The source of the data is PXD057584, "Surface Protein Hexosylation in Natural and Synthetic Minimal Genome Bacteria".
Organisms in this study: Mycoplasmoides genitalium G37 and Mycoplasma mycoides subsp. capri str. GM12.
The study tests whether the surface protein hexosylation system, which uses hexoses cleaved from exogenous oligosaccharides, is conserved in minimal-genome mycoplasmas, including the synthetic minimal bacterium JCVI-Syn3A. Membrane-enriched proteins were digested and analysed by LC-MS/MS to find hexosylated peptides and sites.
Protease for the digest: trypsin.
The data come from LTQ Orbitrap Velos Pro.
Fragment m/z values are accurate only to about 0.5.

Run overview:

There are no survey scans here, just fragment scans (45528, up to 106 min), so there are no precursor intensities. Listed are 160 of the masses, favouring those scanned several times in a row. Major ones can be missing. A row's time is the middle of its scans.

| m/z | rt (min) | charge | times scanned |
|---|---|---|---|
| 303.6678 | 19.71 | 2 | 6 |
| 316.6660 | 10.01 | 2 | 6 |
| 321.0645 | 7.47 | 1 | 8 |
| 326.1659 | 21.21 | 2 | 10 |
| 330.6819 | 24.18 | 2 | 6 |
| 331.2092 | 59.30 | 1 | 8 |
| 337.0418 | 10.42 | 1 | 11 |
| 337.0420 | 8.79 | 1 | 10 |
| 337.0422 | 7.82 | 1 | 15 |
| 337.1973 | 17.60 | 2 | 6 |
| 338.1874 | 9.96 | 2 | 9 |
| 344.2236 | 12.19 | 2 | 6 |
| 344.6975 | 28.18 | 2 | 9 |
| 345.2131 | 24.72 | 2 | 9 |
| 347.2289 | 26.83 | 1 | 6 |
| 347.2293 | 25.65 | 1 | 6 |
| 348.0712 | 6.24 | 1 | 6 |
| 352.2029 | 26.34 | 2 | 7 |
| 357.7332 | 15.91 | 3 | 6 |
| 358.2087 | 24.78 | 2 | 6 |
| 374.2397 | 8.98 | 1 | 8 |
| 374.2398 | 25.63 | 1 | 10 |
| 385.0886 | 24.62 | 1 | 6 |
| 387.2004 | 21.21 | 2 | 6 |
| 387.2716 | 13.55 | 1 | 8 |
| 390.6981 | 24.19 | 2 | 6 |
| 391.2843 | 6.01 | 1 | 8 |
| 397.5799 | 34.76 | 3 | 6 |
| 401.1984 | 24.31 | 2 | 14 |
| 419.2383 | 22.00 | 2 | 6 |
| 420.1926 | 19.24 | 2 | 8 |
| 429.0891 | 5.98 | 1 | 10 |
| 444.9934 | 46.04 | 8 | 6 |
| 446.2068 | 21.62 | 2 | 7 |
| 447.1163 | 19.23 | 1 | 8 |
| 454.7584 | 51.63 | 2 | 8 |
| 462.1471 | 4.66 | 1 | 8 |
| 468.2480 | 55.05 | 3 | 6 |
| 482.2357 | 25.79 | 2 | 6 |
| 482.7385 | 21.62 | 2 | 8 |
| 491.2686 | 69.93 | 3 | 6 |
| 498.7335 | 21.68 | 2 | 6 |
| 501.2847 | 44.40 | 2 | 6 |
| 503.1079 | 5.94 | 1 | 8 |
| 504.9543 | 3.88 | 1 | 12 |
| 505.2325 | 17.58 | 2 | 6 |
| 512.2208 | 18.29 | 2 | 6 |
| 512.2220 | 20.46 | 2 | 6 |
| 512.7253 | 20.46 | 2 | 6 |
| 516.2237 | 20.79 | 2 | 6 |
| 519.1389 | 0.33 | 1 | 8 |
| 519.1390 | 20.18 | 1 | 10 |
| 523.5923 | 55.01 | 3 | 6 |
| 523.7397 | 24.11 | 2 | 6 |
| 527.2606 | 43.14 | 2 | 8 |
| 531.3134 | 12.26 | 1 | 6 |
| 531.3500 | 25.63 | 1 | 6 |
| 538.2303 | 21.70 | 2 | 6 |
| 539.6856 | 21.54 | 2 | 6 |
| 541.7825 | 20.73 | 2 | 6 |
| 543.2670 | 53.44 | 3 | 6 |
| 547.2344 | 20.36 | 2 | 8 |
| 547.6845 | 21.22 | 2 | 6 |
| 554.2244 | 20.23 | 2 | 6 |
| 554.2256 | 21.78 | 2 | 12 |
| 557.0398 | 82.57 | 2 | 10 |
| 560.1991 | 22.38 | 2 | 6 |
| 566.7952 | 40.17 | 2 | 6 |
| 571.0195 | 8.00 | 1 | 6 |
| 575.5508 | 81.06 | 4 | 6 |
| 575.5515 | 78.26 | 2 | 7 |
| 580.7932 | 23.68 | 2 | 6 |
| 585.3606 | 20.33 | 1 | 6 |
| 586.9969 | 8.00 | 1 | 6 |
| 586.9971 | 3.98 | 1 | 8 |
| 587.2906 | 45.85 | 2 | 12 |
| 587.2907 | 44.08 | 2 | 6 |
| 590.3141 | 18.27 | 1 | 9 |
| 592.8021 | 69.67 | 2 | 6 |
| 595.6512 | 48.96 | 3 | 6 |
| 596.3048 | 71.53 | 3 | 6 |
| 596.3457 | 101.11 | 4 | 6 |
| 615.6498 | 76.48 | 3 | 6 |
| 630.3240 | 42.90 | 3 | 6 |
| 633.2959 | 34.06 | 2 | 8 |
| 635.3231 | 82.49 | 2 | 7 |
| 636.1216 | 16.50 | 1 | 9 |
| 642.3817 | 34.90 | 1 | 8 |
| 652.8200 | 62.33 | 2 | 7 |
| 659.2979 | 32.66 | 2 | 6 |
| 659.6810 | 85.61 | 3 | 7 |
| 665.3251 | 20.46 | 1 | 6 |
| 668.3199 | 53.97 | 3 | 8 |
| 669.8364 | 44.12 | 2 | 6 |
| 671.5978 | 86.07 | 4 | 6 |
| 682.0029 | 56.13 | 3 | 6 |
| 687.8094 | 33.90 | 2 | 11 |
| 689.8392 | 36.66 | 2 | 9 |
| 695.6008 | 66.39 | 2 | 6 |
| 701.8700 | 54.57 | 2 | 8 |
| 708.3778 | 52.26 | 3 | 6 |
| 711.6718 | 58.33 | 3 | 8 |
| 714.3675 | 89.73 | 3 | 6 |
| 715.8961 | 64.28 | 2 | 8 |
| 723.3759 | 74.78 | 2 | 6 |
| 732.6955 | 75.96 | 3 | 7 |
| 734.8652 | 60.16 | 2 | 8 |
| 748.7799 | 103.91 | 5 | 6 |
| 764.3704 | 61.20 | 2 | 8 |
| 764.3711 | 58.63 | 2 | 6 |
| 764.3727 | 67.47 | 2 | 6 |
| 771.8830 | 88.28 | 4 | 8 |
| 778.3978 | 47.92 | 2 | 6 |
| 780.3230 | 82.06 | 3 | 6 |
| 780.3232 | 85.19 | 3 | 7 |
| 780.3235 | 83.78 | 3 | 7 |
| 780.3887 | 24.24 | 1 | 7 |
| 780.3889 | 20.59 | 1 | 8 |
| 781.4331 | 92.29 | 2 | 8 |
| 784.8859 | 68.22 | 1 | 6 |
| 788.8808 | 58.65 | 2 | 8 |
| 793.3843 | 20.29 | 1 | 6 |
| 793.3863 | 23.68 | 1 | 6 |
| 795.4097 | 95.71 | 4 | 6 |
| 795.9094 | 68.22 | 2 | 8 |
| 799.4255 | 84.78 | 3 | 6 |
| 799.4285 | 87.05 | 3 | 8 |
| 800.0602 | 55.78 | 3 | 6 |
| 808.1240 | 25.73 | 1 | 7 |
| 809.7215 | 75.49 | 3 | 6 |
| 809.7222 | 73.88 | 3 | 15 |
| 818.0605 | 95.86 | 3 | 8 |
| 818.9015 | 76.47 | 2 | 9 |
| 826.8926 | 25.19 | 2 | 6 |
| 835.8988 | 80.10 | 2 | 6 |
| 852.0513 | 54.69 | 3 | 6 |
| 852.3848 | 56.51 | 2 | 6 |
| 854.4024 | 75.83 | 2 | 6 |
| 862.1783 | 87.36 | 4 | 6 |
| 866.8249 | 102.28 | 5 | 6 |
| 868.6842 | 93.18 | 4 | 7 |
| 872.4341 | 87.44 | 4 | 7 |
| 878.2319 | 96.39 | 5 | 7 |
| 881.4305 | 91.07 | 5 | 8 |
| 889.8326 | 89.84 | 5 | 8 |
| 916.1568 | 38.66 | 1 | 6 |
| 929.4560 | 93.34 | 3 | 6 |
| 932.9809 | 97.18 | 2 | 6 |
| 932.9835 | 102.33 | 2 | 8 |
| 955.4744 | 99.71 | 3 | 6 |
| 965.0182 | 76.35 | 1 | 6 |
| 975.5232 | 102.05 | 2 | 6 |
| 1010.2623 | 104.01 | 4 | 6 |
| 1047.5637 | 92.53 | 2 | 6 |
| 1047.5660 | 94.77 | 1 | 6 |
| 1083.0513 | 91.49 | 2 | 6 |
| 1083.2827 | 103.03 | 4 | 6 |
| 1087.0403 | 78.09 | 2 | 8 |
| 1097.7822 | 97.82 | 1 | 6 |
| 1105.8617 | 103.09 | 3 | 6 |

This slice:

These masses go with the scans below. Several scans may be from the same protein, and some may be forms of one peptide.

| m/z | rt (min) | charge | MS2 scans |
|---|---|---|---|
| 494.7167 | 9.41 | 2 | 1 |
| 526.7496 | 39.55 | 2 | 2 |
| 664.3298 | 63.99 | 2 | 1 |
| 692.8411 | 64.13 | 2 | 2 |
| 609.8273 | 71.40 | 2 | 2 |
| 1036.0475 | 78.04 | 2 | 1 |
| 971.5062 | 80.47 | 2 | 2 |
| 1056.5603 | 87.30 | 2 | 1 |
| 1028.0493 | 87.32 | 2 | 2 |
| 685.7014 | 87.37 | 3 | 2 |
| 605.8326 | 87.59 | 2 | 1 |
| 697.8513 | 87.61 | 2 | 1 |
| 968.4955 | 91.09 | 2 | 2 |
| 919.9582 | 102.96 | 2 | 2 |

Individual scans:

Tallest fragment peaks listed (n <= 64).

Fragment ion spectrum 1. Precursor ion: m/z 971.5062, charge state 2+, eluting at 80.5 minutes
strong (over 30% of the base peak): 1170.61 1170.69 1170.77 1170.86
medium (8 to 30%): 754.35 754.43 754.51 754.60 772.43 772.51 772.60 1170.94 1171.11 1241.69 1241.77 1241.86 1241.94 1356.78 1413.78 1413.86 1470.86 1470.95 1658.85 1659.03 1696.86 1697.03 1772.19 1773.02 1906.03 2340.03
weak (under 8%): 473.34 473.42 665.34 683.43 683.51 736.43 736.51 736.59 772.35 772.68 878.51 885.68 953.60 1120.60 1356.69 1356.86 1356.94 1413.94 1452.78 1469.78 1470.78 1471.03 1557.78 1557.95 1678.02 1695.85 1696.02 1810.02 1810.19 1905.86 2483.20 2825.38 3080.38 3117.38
Marked peaks:
- y5, 473.34
- y9, 885.68
- y12 +PGM, 1170.77
- y13 +A, 1241.77
- y15 +GD, 1413.86
- y16 +G, 1470.86
- y17 +S, 1557.78
- y18 +T, 1659.03
- y19 +L, 1772.19
- b9, 772.51
- b16, 1469.78
- b19 +AGV, 1696.86
- b8-H2O, 683.51
- b9-H2O, 754.43
- y14 or b15, 1356.78
- y19 13C, 1773.02
Rank 1: GILTSGGDAPGMNNAIAGVVK, 0.99
Protein: ATP-dependent 6-phosphofructokinase (pfkA, A0AAE2JTG6, Mycoplasma mycoides)

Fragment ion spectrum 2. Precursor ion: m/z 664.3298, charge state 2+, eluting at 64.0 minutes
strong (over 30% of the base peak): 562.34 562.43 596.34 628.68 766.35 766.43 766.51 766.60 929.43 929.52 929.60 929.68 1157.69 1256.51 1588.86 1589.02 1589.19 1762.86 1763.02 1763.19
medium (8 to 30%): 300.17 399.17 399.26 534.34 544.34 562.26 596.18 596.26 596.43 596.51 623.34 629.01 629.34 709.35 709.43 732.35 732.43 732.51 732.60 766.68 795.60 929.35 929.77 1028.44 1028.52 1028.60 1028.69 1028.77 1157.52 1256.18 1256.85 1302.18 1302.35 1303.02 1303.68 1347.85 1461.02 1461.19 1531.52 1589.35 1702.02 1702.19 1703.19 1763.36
Marked peaks:
- y5, 596.34
- y6 +I, 709.43
- y7 +G, 766.51
- y8 +Y, 929.52
- y9 +V, 1028.60
- y10 +E, 1157.69
- b3 +GIE, 300.17
- b4 +V, 399.26
- b5 +Y, 562.34
- b7 +GI, 732.51
- b5-H2O, 544.34
- a5, 534.34
Rank 1: GIEVYGINDGYK, 0.90
Protein: ATP-dependent 6-phosphofructokinase (pfkA, A0AAE2JTG6, Mycoplasma mycoides)

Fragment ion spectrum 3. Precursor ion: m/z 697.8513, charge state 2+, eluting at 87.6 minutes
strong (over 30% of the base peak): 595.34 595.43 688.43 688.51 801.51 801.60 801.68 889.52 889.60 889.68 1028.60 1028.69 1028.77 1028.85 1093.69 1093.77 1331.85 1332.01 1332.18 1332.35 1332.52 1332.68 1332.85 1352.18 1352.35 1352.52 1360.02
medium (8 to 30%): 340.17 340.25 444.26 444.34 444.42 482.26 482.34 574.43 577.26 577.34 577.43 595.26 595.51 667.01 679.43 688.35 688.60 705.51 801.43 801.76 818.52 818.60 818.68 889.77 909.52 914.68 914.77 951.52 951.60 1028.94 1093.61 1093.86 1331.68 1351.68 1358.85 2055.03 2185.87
Marked peaks:
- y4, 444.34
- y6 +NF, 705.51
- y7 +I, 818.60
- y8 +A, 889.60
- y10 +GF, 1093.69
- b5, 577.34
- b8 +INF, 951.52
- y3-NH3, 340.17
- y5-NH3, 574.43
- y6-NH3, 688.35
- y7-NH3, 801.43
Rank 1: (+57.02)-DEGFAINFSPIK, 0.30; else anything else, 0.70
Protein: Alpha/beta hydrolase fold family protein (TS59_0643, A0AAE2JTR6, Mycoplasma mycoides), if the peptide is right

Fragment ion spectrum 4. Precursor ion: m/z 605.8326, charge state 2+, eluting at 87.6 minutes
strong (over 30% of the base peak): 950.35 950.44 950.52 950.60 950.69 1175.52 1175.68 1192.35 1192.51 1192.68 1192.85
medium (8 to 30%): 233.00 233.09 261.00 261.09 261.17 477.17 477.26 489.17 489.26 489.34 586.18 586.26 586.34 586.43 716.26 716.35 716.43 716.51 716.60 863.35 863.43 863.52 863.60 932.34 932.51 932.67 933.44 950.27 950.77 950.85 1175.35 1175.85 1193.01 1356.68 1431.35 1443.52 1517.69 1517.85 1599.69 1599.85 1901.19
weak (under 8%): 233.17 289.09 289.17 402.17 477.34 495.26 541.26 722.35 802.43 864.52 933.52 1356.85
Marked peaks:
- y2 +NR, 289.09
- y3 +I, 402.17
- y4 +S, 489.26
- y6 +LN, 716.43
- y7 +F, 863.52
- y8 +S, 950.52
- b2 +IF, 261.09
- b4 +SF, 495.26
- b6 +LN, 722.35
- y5-NH3, 586.26
- y8-H2O, 932.51
- b4-H2O, 477.26
- a2, 233.09
Rank 1: IFSFLNSINR, 0.99
Protein: Alpha/beta hydrolase fold family protein (TS59_0643, A0AAE2JTR6, Mycoplasma mycoides)

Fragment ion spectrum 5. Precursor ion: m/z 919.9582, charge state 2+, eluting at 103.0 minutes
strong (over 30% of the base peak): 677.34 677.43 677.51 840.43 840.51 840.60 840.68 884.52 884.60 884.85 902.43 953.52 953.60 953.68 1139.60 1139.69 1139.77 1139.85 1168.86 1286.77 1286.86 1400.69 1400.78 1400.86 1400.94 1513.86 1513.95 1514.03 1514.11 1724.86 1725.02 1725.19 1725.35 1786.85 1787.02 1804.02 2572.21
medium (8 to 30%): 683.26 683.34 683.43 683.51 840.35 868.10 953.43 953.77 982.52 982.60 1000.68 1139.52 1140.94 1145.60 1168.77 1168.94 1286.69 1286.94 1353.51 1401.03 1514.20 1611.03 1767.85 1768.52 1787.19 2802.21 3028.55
Marked peaks:
- y6, 677.43
- y7 +Y, 840.51
- y8 +I, 953.60
- y9 +W, 1139.77
- y10 +F, 1286.77
- y11 +N, 1400.86
- y12 +L, 1513.95
- y14 +PN, 1725.19
- y13-NH3, 1611.03
- b6-NH3, 683.43
- b8-NH3, 982.60
- b9-NH3, 1145.60
Rank 1: NPNLNFWIYSLDNTK, 0.90
Protein: Alpha/beta hydrolase fold family protein (TS59_0643, A0AAE2JTR6, Mycoplasma mycoides)

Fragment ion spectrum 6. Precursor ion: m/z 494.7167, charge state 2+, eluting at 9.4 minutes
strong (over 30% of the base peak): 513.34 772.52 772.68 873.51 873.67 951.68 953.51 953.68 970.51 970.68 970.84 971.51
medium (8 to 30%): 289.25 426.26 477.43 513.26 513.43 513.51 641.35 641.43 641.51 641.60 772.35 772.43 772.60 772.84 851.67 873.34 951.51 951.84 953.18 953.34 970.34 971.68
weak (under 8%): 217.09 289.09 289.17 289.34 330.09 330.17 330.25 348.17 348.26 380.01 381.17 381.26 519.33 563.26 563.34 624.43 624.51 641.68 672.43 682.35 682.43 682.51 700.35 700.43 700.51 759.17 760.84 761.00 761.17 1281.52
Marked peaks:
- y2 +NR, 289.25
- y3 +H, 426.26
- y4 +S, 513.34
- y5 +Q, 641.51
- y6 +M, 772.52
- y7 +T, 873.51
- b2 +DT, 217.09
- b3 +M, 348.26
- b5 +QS, 563.34
- b6 +H, 700.43
- y5-NH3, 624.43
- b3-H2O, 330.17
- b6-H2O, 682.43
- a6, 672.43
Rank 1: DTMQSHNR, 0.90
Protein: ATP-dependent 6-phosphofructokinase (pfkA, A0AAE2JTG6, Mycoplasma mycoides)

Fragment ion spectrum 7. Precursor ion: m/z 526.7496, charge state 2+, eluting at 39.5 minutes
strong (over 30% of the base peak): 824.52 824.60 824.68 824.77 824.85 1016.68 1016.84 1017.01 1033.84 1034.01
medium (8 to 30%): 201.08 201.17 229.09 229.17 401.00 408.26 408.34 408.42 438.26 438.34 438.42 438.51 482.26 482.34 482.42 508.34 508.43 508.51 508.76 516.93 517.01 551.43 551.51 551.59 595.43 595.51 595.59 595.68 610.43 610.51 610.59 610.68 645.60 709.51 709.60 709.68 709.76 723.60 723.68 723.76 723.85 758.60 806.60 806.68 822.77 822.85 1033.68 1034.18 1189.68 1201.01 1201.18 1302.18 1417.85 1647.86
Marked peaks:
- y3 +NM(+15.99)K, 408.34
- y6 +STL, 709.60
- y7 +D, 824.68
- b2 +DI, 229.17
- b6, 645.60
- y7-H2O, 806.68
- a2, 201.17
Rank 1: DIDSTLNM(+15.99)K, 0.90
Protein: ATP-dependent 6-phosphofructokinase (pfkA, A0AAE2JTG6, Mycoplasma mycoides)

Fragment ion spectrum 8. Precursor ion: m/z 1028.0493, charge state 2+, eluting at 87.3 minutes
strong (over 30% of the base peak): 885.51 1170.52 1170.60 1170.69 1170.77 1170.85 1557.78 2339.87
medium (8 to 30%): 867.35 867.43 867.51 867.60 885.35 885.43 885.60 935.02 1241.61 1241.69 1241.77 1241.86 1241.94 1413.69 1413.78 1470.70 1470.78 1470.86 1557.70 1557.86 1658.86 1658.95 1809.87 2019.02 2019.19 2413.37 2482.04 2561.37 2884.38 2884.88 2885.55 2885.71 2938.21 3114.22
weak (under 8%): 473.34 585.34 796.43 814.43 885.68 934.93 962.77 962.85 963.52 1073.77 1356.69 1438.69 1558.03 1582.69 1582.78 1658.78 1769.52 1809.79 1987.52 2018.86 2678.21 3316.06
Against scan 1, this peptide measures about 113.09 Da heavier. Recurring here: scan 1's y5, y12, y13, y15, y16, y17 and y18. Moved by the same mass: that scan's b16 to 1582.78 (b17 here), b19 to 1809.87 (b20 here).
Marked peaks:
- y5, 473.34
- y11, 1073.77
- y12 +P, 1170.69
- y13 +A, 1241.69
- y14 +D, 1356.69
- y15 +G, 1413.78
- y16 +G, 1470.78
- y17 +S, 1557.78
- y18 +T, 1658.86
- b6, 585.34
- b9 +GGD, 814.43
- b17, 1582.78
- b20 +AGV, 1809.87
- y21-H2O(2+), 962.77
- b9-H2O, 796.43
- b10-H2O, 867.43
- b10 or y9, 885.35
Rank 1: IGILTSGGDAPGMNNAIAGVVK, 0.99
Protein: ATP-dependent 6-phosphofructokinase (pfkA, A0AAE2JTG6, Mycoplasma mycoides)

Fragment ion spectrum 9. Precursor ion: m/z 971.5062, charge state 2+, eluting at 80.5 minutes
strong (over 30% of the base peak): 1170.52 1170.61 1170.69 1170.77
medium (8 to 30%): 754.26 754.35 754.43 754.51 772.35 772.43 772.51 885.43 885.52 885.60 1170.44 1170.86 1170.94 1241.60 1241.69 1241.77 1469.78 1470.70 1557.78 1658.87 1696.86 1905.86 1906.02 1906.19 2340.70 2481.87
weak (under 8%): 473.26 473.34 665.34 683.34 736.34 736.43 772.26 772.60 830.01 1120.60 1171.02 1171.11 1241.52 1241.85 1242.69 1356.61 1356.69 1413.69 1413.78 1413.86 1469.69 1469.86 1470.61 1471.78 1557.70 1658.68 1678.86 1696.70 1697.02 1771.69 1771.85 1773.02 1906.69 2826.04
Same precursor as scan 1 and at about the same time. Shared peaks include scan 1's y5, y9, y12, y13, y15, y17, y18 and y19.
Marked peaks:
- y5, 473.34
- y9, 885.52
- y12 +PGM, 1170.69
- y13 +A, 1241.69
- y15 +GD, 1413.78
- y17 +SG, 1557.78
- y18 +T, 1658.87
- y18(2+), 830.01
- y19 +L, 1771.85
- b9, 772.43
- b16, 1469.78
- b19 +AGV, 1696.86
- b8-H2O, 683.34
- b9-H2O, 754.43
- b19-H2O, 1678.86
- y19 13C, 1773.02
Rank 1: GILTSGGDAPGMNNAIAGVVK, 0.99
Protein: ATP-dependent 6-phosphofructokinase (pfkA, A0AAE2JTG6, Mycoplasma mycoides)

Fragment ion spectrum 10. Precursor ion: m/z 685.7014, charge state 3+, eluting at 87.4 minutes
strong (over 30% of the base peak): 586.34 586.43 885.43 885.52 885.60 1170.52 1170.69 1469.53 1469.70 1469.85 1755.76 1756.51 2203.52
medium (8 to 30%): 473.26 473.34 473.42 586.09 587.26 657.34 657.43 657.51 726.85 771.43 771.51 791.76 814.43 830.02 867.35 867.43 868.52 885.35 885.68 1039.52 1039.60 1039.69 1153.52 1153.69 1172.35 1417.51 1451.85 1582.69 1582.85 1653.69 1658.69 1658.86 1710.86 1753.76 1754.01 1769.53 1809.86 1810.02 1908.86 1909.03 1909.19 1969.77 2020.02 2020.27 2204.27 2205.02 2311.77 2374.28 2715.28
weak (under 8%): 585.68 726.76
Same neutral mass as scan 8, at another charge and at about the same time. Shared peaks include that scan's b9, b17, b20, y5 and y18.
Marked peaks:
- y5, 473.34
- y6 +I, 586.43
- y7 +A, 657.43
- y8 +N, 771.51
- y9 +N, 885.52
- y18, 1658.86
- y18(2+), 830.02
- b9, 814.43
- b12 +APG, 1039.60
- b16, 1469.70
- b17 +I, 1582.69
- b17(2+), 791.76
- b18 +A, 1653.69
- b19 +G, 1710.86
- b20 +V, 1810.02
- b21 +V, 1909.03
- y9-NH3, 868.52
- y12-NH3, 1153.52
- y12(2+) or b13(2+), 586.09
- b10-H2O or y9-H2O, 867.35
- b13 or y12, 1170.52
- y6 13C, 587.26
Rank 1: IGILTSGGDAPGMNNAIAGVVK, 0.99
Protein: ATP-dependent 6-phosphofructokinase (pfkA, A0AAE2JTG6, Mycoplasma mycoides)

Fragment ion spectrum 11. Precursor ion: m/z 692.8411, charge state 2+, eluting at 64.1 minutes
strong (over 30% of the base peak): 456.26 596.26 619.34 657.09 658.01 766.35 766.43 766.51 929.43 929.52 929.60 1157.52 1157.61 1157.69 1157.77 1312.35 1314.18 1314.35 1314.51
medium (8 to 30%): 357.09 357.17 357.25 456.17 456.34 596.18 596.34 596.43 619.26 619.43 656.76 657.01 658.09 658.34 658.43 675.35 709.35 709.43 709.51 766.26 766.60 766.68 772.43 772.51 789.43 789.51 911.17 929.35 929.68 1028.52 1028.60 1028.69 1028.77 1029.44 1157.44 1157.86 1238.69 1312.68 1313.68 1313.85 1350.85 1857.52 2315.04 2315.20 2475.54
Relative to scan 2, the neutral mass is about 57.02 Da heavier. Recurring here: scan 2's y5, y6, y7, y8, y9 and y10. Moved by the same mass: scan 2's b3 to 357.25, b4 to 456.26, b5 to 619.34, b7 to 789.43.
Marked peaks:
- y5, 596.26
- y6 +I, 709.43
- y7 +G, 766.43
- y8 +Y, 929.52
- y9 +V, 1028.60
- y10 +E, 1157.61
- b3 +(+57.02)-GIE, 357.25
- b4 +V, 456.26
- b5 +Y, 619.34
- b7 +GI, 789.43
- b11, 1238.69
- b6-H2O, 658.34
Rank 1: (+57.02)-GIEVYGINDGYK, 0.55; else anything else, 0.45
Protein: ATP-dependent 6-phosphofructokinase (pfkA, A0AAE2JTG6, Mycoplasma mycoides), if the peptide is right

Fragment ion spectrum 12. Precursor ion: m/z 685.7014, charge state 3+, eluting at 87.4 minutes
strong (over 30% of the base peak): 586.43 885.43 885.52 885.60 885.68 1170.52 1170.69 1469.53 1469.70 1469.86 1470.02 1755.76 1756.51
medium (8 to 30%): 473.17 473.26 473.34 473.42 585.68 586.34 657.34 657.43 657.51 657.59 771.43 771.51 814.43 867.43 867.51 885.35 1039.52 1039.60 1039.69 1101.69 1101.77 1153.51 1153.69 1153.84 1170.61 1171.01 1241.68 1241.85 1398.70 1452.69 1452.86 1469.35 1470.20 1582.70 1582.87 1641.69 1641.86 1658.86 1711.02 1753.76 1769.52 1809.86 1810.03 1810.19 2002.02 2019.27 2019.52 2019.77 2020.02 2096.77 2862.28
The same precursor as scan 10 and at about the same time. Recurring here: scan 10's b19, b20, y5, y6, y7, y8, y9 and y18.
Marked peaks:
- y5, 473.34
- y6 +I, 586.43
- y7 +A, 657.43
- y8 +N, 771.43
- y9 +N, 885.60
- y13, 1241.68
- y18, 1658.86
- b9, 814.43
- b12 +APG, 1039.52
- b15 +MNN, 1398.70
- b16 +A, 1469.70
- b17 +I, 1582.87
- b19 +AG, 1711.02
- b20 +V, 1810.03
- y12-NH3, 1153.69
- y18-NH3, 1641.86
- b10-H2O or y9-H2O, 867.43
- b13 or y12, 1170.52
- b16-NH3 or y16-H2O, 1452.69
Rank 1: IGILTSGGDAPGMNNAIAGVVK, 0.99
Protein: ATP-dependent 6-phosphofructokinase (pfkA, A0AAE2JTG6, Mycoplasma mycoides)

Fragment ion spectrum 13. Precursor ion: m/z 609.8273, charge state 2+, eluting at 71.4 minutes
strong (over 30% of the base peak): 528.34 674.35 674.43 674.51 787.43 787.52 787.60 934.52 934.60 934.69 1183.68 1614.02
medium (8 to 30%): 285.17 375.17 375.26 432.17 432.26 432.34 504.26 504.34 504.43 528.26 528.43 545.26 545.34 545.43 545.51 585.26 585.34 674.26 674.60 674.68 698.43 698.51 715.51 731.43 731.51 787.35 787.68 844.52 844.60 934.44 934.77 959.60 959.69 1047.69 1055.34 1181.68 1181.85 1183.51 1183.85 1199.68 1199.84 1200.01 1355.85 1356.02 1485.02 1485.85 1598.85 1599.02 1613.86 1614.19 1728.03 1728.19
Marked peaks:
- y3 +NNK, 375.26
- y4 +E, 504.34
- y6 +GL, 674.43
- y7 +I, 787.52
- y8 +F, 934.60
- y9 +L, 1047.69
- b3 +(+57.02)-GGL, 285.17
- b4 +F, 432.26
- b5 +I, 545.34
- b7 +GL, 715.51
- b8 +E, 844.52
Rank 1: (+57.02)-GGLFIGLENNK, 0.45; else anything else, 0.55
Protein: ATP-dependent 6-phosphofructokinase (pfkA, A0AAE2JTG6, Mycoplasma mycoides), if the peptide is right

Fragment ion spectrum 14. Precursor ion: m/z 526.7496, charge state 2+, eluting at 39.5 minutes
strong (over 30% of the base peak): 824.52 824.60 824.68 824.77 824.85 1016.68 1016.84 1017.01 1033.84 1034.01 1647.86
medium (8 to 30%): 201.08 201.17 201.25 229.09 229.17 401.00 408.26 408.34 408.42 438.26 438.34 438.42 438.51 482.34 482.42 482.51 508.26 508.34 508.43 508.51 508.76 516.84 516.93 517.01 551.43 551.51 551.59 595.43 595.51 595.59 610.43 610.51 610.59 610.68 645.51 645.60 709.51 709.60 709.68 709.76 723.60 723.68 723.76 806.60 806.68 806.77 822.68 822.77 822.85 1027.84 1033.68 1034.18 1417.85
Same precursor as scan 7 and at about the same time. Shared peaks include scan 7's b2, b6, y3, y6 and y7.
Marked peaks:
- y3 +NM(+15.99)K, 408.34
- y6 +STL, 709.60
- y7 +D, 824.68
- b2 +DI, 229.17
- b6, 645.51
- y7-H2O, 806.68
- a2, 201.17
Rank 1: DIDSTLNM(+15.99)K, 0.90
Protein: ATP-dependent 6-phosphofructokinase (pfkA, A0AAE2JTG6, Mycoplasma mycoides)

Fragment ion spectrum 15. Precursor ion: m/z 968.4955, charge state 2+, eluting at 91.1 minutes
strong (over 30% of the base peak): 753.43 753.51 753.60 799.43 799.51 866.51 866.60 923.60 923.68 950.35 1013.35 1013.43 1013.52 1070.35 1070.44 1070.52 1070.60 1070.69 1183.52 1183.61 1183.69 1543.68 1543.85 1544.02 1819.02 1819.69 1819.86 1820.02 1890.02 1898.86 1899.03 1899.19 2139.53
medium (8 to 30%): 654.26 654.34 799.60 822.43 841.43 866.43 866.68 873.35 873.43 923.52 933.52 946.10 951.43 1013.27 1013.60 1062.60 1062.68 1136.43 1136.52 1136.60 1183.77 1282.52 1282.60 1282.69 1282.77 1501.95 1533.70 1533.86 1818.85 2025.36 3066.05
Marked peaks:
- y8, 841.43
- y10 +GD, 1013.43
- y11 +G, 1070.52
- y12 +I, 1183.61
- y13 +V, 1282.77
- b7, 654.34
- b8 +V, 753.51
- b9 +I, 866.60
- b10 +G, 923.60
- b16, 1533.86
Rank 1: AGIEALVVIGGDGSYMGAQK, 0.90
Protein: ATP-dependent 6-phosphofructokinase (pfkA, A0AAE2JTG6, Mycoplasma mycoides)

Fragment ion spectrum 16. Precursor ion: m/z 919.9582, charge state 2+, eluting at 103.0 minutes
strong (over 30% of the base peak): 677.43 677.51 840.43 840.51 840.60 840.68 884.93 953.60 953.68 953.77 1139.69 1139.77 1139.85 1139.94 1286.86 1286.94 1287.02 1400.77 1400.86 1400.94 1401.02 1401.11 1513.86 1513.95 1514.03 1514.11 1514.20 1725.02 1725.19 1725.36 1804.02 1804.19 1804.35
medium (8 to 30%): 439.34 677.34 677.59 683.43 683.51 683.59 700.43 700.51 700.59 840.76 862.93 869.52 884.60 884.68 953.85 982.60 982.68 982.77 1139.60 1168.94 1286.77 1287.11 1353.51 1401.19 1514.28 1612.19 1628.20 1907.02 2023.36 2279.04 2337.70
Same precursor as scan 5 and at about the same time. Shared peaks include that scan's y6, y7, y8, y9, y10, y11, y12 and y14.
Marked peaks:
- y6, 677.51
- y7 +Y, 840.51
- y8 +I, 953.68
- y9 +W, 1139.77
- y10 +F, 1286.94
- y11 +N, 1400.94
- y12 +L, 1514.03
- y13 +N, 1628.20
- y14 +P, 1725.19
- b4, 439.34
- b6 +NF, 700.51
- b6-NH3, 683.51
- b7-NH3, 869.52
- b8-NH3, 982.68
Rank 1: NPNLNFWIYSLDNTK, 0.90
Protein: Alpha/beta hydrolase fold family protein (TS59_0643, A0AAE2JTR6, Mycoplasma mycoides)

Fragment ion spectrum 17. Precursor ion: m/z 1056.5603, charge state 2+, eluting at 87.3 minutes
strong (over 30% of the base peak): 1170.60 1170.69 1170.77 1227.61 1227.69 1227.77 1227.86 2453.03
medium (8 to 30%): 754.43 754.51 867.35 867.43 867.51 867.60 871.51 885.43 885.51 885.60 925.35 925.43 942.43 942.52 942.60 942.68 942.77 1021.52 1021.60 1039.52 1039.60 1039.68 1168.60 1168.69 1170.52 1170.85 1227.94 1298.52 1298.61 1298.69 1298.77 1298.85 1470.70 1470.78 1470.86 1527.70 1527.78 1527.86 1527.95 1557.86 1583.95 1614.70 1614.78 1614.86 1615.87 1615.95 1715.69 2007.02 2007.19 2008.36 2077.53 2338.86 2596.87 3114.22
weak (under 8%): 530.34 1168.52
Marked peaks: none made
Rank 1: none found

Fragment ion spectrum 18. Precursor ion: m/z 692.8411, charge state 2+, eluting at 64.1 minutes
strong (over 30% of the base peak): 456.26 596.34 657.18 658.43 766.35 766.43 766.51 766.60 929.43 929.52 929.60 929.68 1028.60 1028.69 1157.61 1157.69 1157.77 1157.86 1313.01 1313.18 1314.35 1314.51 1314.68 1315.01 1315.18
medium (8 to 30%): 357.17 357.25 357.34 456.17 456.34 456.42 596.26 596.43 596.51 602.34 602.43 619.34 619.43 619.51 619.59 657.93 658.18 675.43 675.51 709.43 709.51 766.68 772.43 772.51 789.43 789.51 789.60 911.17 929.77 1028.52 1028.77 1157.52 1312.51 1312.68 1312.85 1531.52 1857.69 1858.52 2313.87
Marked peaks:
- y5, 596.34
- y6 +I, 709.51
- y7 +G, 766.51
- y8 +Y, 929.52
- y9 +V, 1028.60
- y10 +E, 1157.69
- b3 +(+57.02)-GIE, 357.25
- b4 +V, 456.26
- b5 +Y, 619.43
- b7 +GI, 789.51
- b5-NH3, 602.43
- b6-H2O, 658.43
Rank 1: (+57.02)-GIEVYGINDGYK, 0.20; else GIE(+57.02)VYGINDGYK, 0.05; else anything else, 0.75
Protein: ATP-dependent 6-phosphofructokinase (pfkA, A0AAE2JTG6, Mycoplasma mycoides), if the peptide is right

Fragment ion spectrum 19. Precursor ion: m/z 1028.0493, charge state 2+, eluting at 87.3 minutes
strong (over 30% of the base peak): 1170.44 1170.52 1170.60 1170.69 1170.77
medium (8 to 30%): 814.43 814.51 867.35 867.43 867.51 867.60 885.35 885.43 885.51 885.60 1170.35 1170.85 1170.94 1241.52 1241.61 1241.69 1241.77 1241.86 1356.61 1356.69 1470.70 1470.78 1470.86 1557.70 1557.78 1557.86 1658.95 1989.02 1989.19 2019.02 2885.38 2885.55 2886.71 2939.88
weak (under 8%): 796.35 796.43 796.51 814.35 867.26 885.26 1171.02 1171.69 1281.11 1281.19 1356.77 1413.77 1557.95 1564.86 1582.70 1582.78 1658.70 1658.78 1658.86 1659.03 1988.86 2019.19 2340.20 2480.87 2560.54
The same precursor as scan 8 and at about the same time. The peaks in common include that scan's b17, y12, y13, y14, y15, y16, y17 and y18.
Marked peaks:
- y12, 1170.69
- y13 +A, 1241.69
- y14 +D, 1356.69
- y15 +G, 1413.77
- y16 +G, 1470.78
- y17 +S, 1557.78
- y18 +T, 1658.95
- b9, 814.43
- b17, 1582.78
- b9-H2O, 796.43
- b17-H2O, 1564.86
- b10-H2O or y9-H2O, 867.35
- b10 or y9, 885.35
Rank 1: IGILTSGGDAPGMNNAIAGVVK, 0.90
Protein: ATP-dependent 6-phosphofructokinase (pfkA, A0AAE2JTG6, Mycoplasma mycoides)

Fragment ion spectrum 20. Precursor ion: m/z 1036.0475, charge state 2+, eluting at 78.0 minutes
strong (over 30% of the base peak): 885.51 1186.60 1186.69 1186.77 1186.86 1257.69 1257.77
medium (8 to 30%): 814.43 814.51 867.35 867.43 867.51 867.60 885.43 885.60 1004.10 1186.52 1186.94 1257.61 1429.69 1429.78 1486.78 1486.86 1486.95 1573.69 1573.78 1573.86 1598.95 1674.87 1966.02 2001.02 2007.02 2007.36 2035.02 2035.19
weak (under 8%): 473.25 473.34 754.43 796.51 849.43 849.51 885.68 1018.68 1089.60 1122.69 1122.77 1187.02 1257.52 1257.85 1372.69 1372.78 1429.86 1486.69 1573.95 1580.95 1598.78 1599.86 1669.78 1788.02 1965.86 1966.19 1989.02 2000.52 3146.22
Compared with scan 8, the neutral mass is about 16.00 Da heavier. Shared peaks include that scan's b9 and y5. Moved by the same mass: scan 8's b17 to 1598.95, y11 to 1089.60, y12 to 1186.69, y13 to 1257.69, y14 to 1372.78.
Marked peaks:
- y5, 473.34
- y11, 1089.60
- y12 +P, 1186.69
- y13 +A, 1257.69
- y14 +D, 1372.78
- y15 +G, 1429.78
- y16 +G, 1486.86
- y17 +S, 1573.78
- y18 +T, 1674.87
- y19 +L, 1788.02
- b9, 814.43
- b17, 1598.95
- b18 +A, 1669.78
- y8-NH3, 754.43
- b9-H2O, 796.51
- b10-H2O, 867.43
- b17-H2O, 1580.95
- b10 or y9, 885.43
- b17 13C, 1599.86
Rank 1: IGILTSGGDAPGM(+15.99)NNAIAGVVK, 0.98
Protein: ATP-dependent 6-phosphofructokinase (pfkA, A0AAE2JTG6, Mycoplasma mycoides)

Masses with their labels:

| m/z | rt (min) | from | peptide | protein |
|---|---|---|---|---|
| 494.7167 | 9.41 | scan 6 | DTMQSHNR | pfkA |
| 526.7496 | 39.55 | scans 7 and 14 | DIDSTLNM(+15.99)K | pfkA |
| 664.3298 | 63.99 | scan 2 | GIEVYGINDGYK | pfkA |
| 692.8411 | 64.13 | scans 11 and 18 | (+57.02)-GIEVYGINDGYK (uncertain) | pfkA, if the peptide is right |
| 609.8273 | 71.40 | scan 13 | (+57.02)-GGLFIGLENNK (only a guess) | pfkA, if the peptide is right |
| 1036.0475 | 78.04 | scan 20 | IGILTSGGDAPGM(+15.99)NNAIAGVVK | pfkA |
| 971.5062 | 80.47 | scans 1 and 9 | GILTSGGDAPGMNNAIAGVVK | pfkA |
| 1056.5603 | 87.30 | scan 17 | unknown | - |
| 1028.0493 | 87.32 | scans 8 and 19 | IGILTSGGDAPGMNNAIAGVVK | pfkA |
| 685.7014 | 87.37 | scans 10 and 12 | IGILTSGGDAPGMNNAIAGVVK | pfkA |
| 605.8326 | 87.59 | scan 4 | IFSFLNSINR | Alpha/beta hydrolase fold family protein (A0AAE2JTR6) |
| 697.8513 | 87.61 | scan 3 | (+57.02)-DEGFAINFSPIK (only a guess) | Alpha/beta hydrolase fold family protein (A0AAE2JTR6), if the peptide is right |
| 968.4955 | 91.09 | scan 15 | AGIEALVVIGGDGSYMGAQK | pfkA |
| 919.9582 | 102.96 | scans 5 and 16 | NPNLNFWIYSLDNTK | Alpha/beta hydrolase fold family protein (A0AAE2JTR6) |

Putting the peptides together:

- Scans 1, 2, 6, 7, 8, 9, 10, 12, 14, 15, 19 and 20: 6 peptides of ATP-dependent 6-phosphofructokinase (pfkA, A0AAE2JTG6, Mycoplasma mycoides). These scans cover residues 5-26, 32-43, 93-112, 156-163 and 298-306 of its 326 residues. Scans 11, 13 and 18 may belong here too.
- Scans 4, 5 and 16: 2 peptides of Alpha/beta hydrolase fold family protein (TS59_0643, A0AAE2JTR6, Mycoplasma mycoides). These scans cover residues 40-49 and 62-76 of its 329 residues. Scan 3 may belong here too.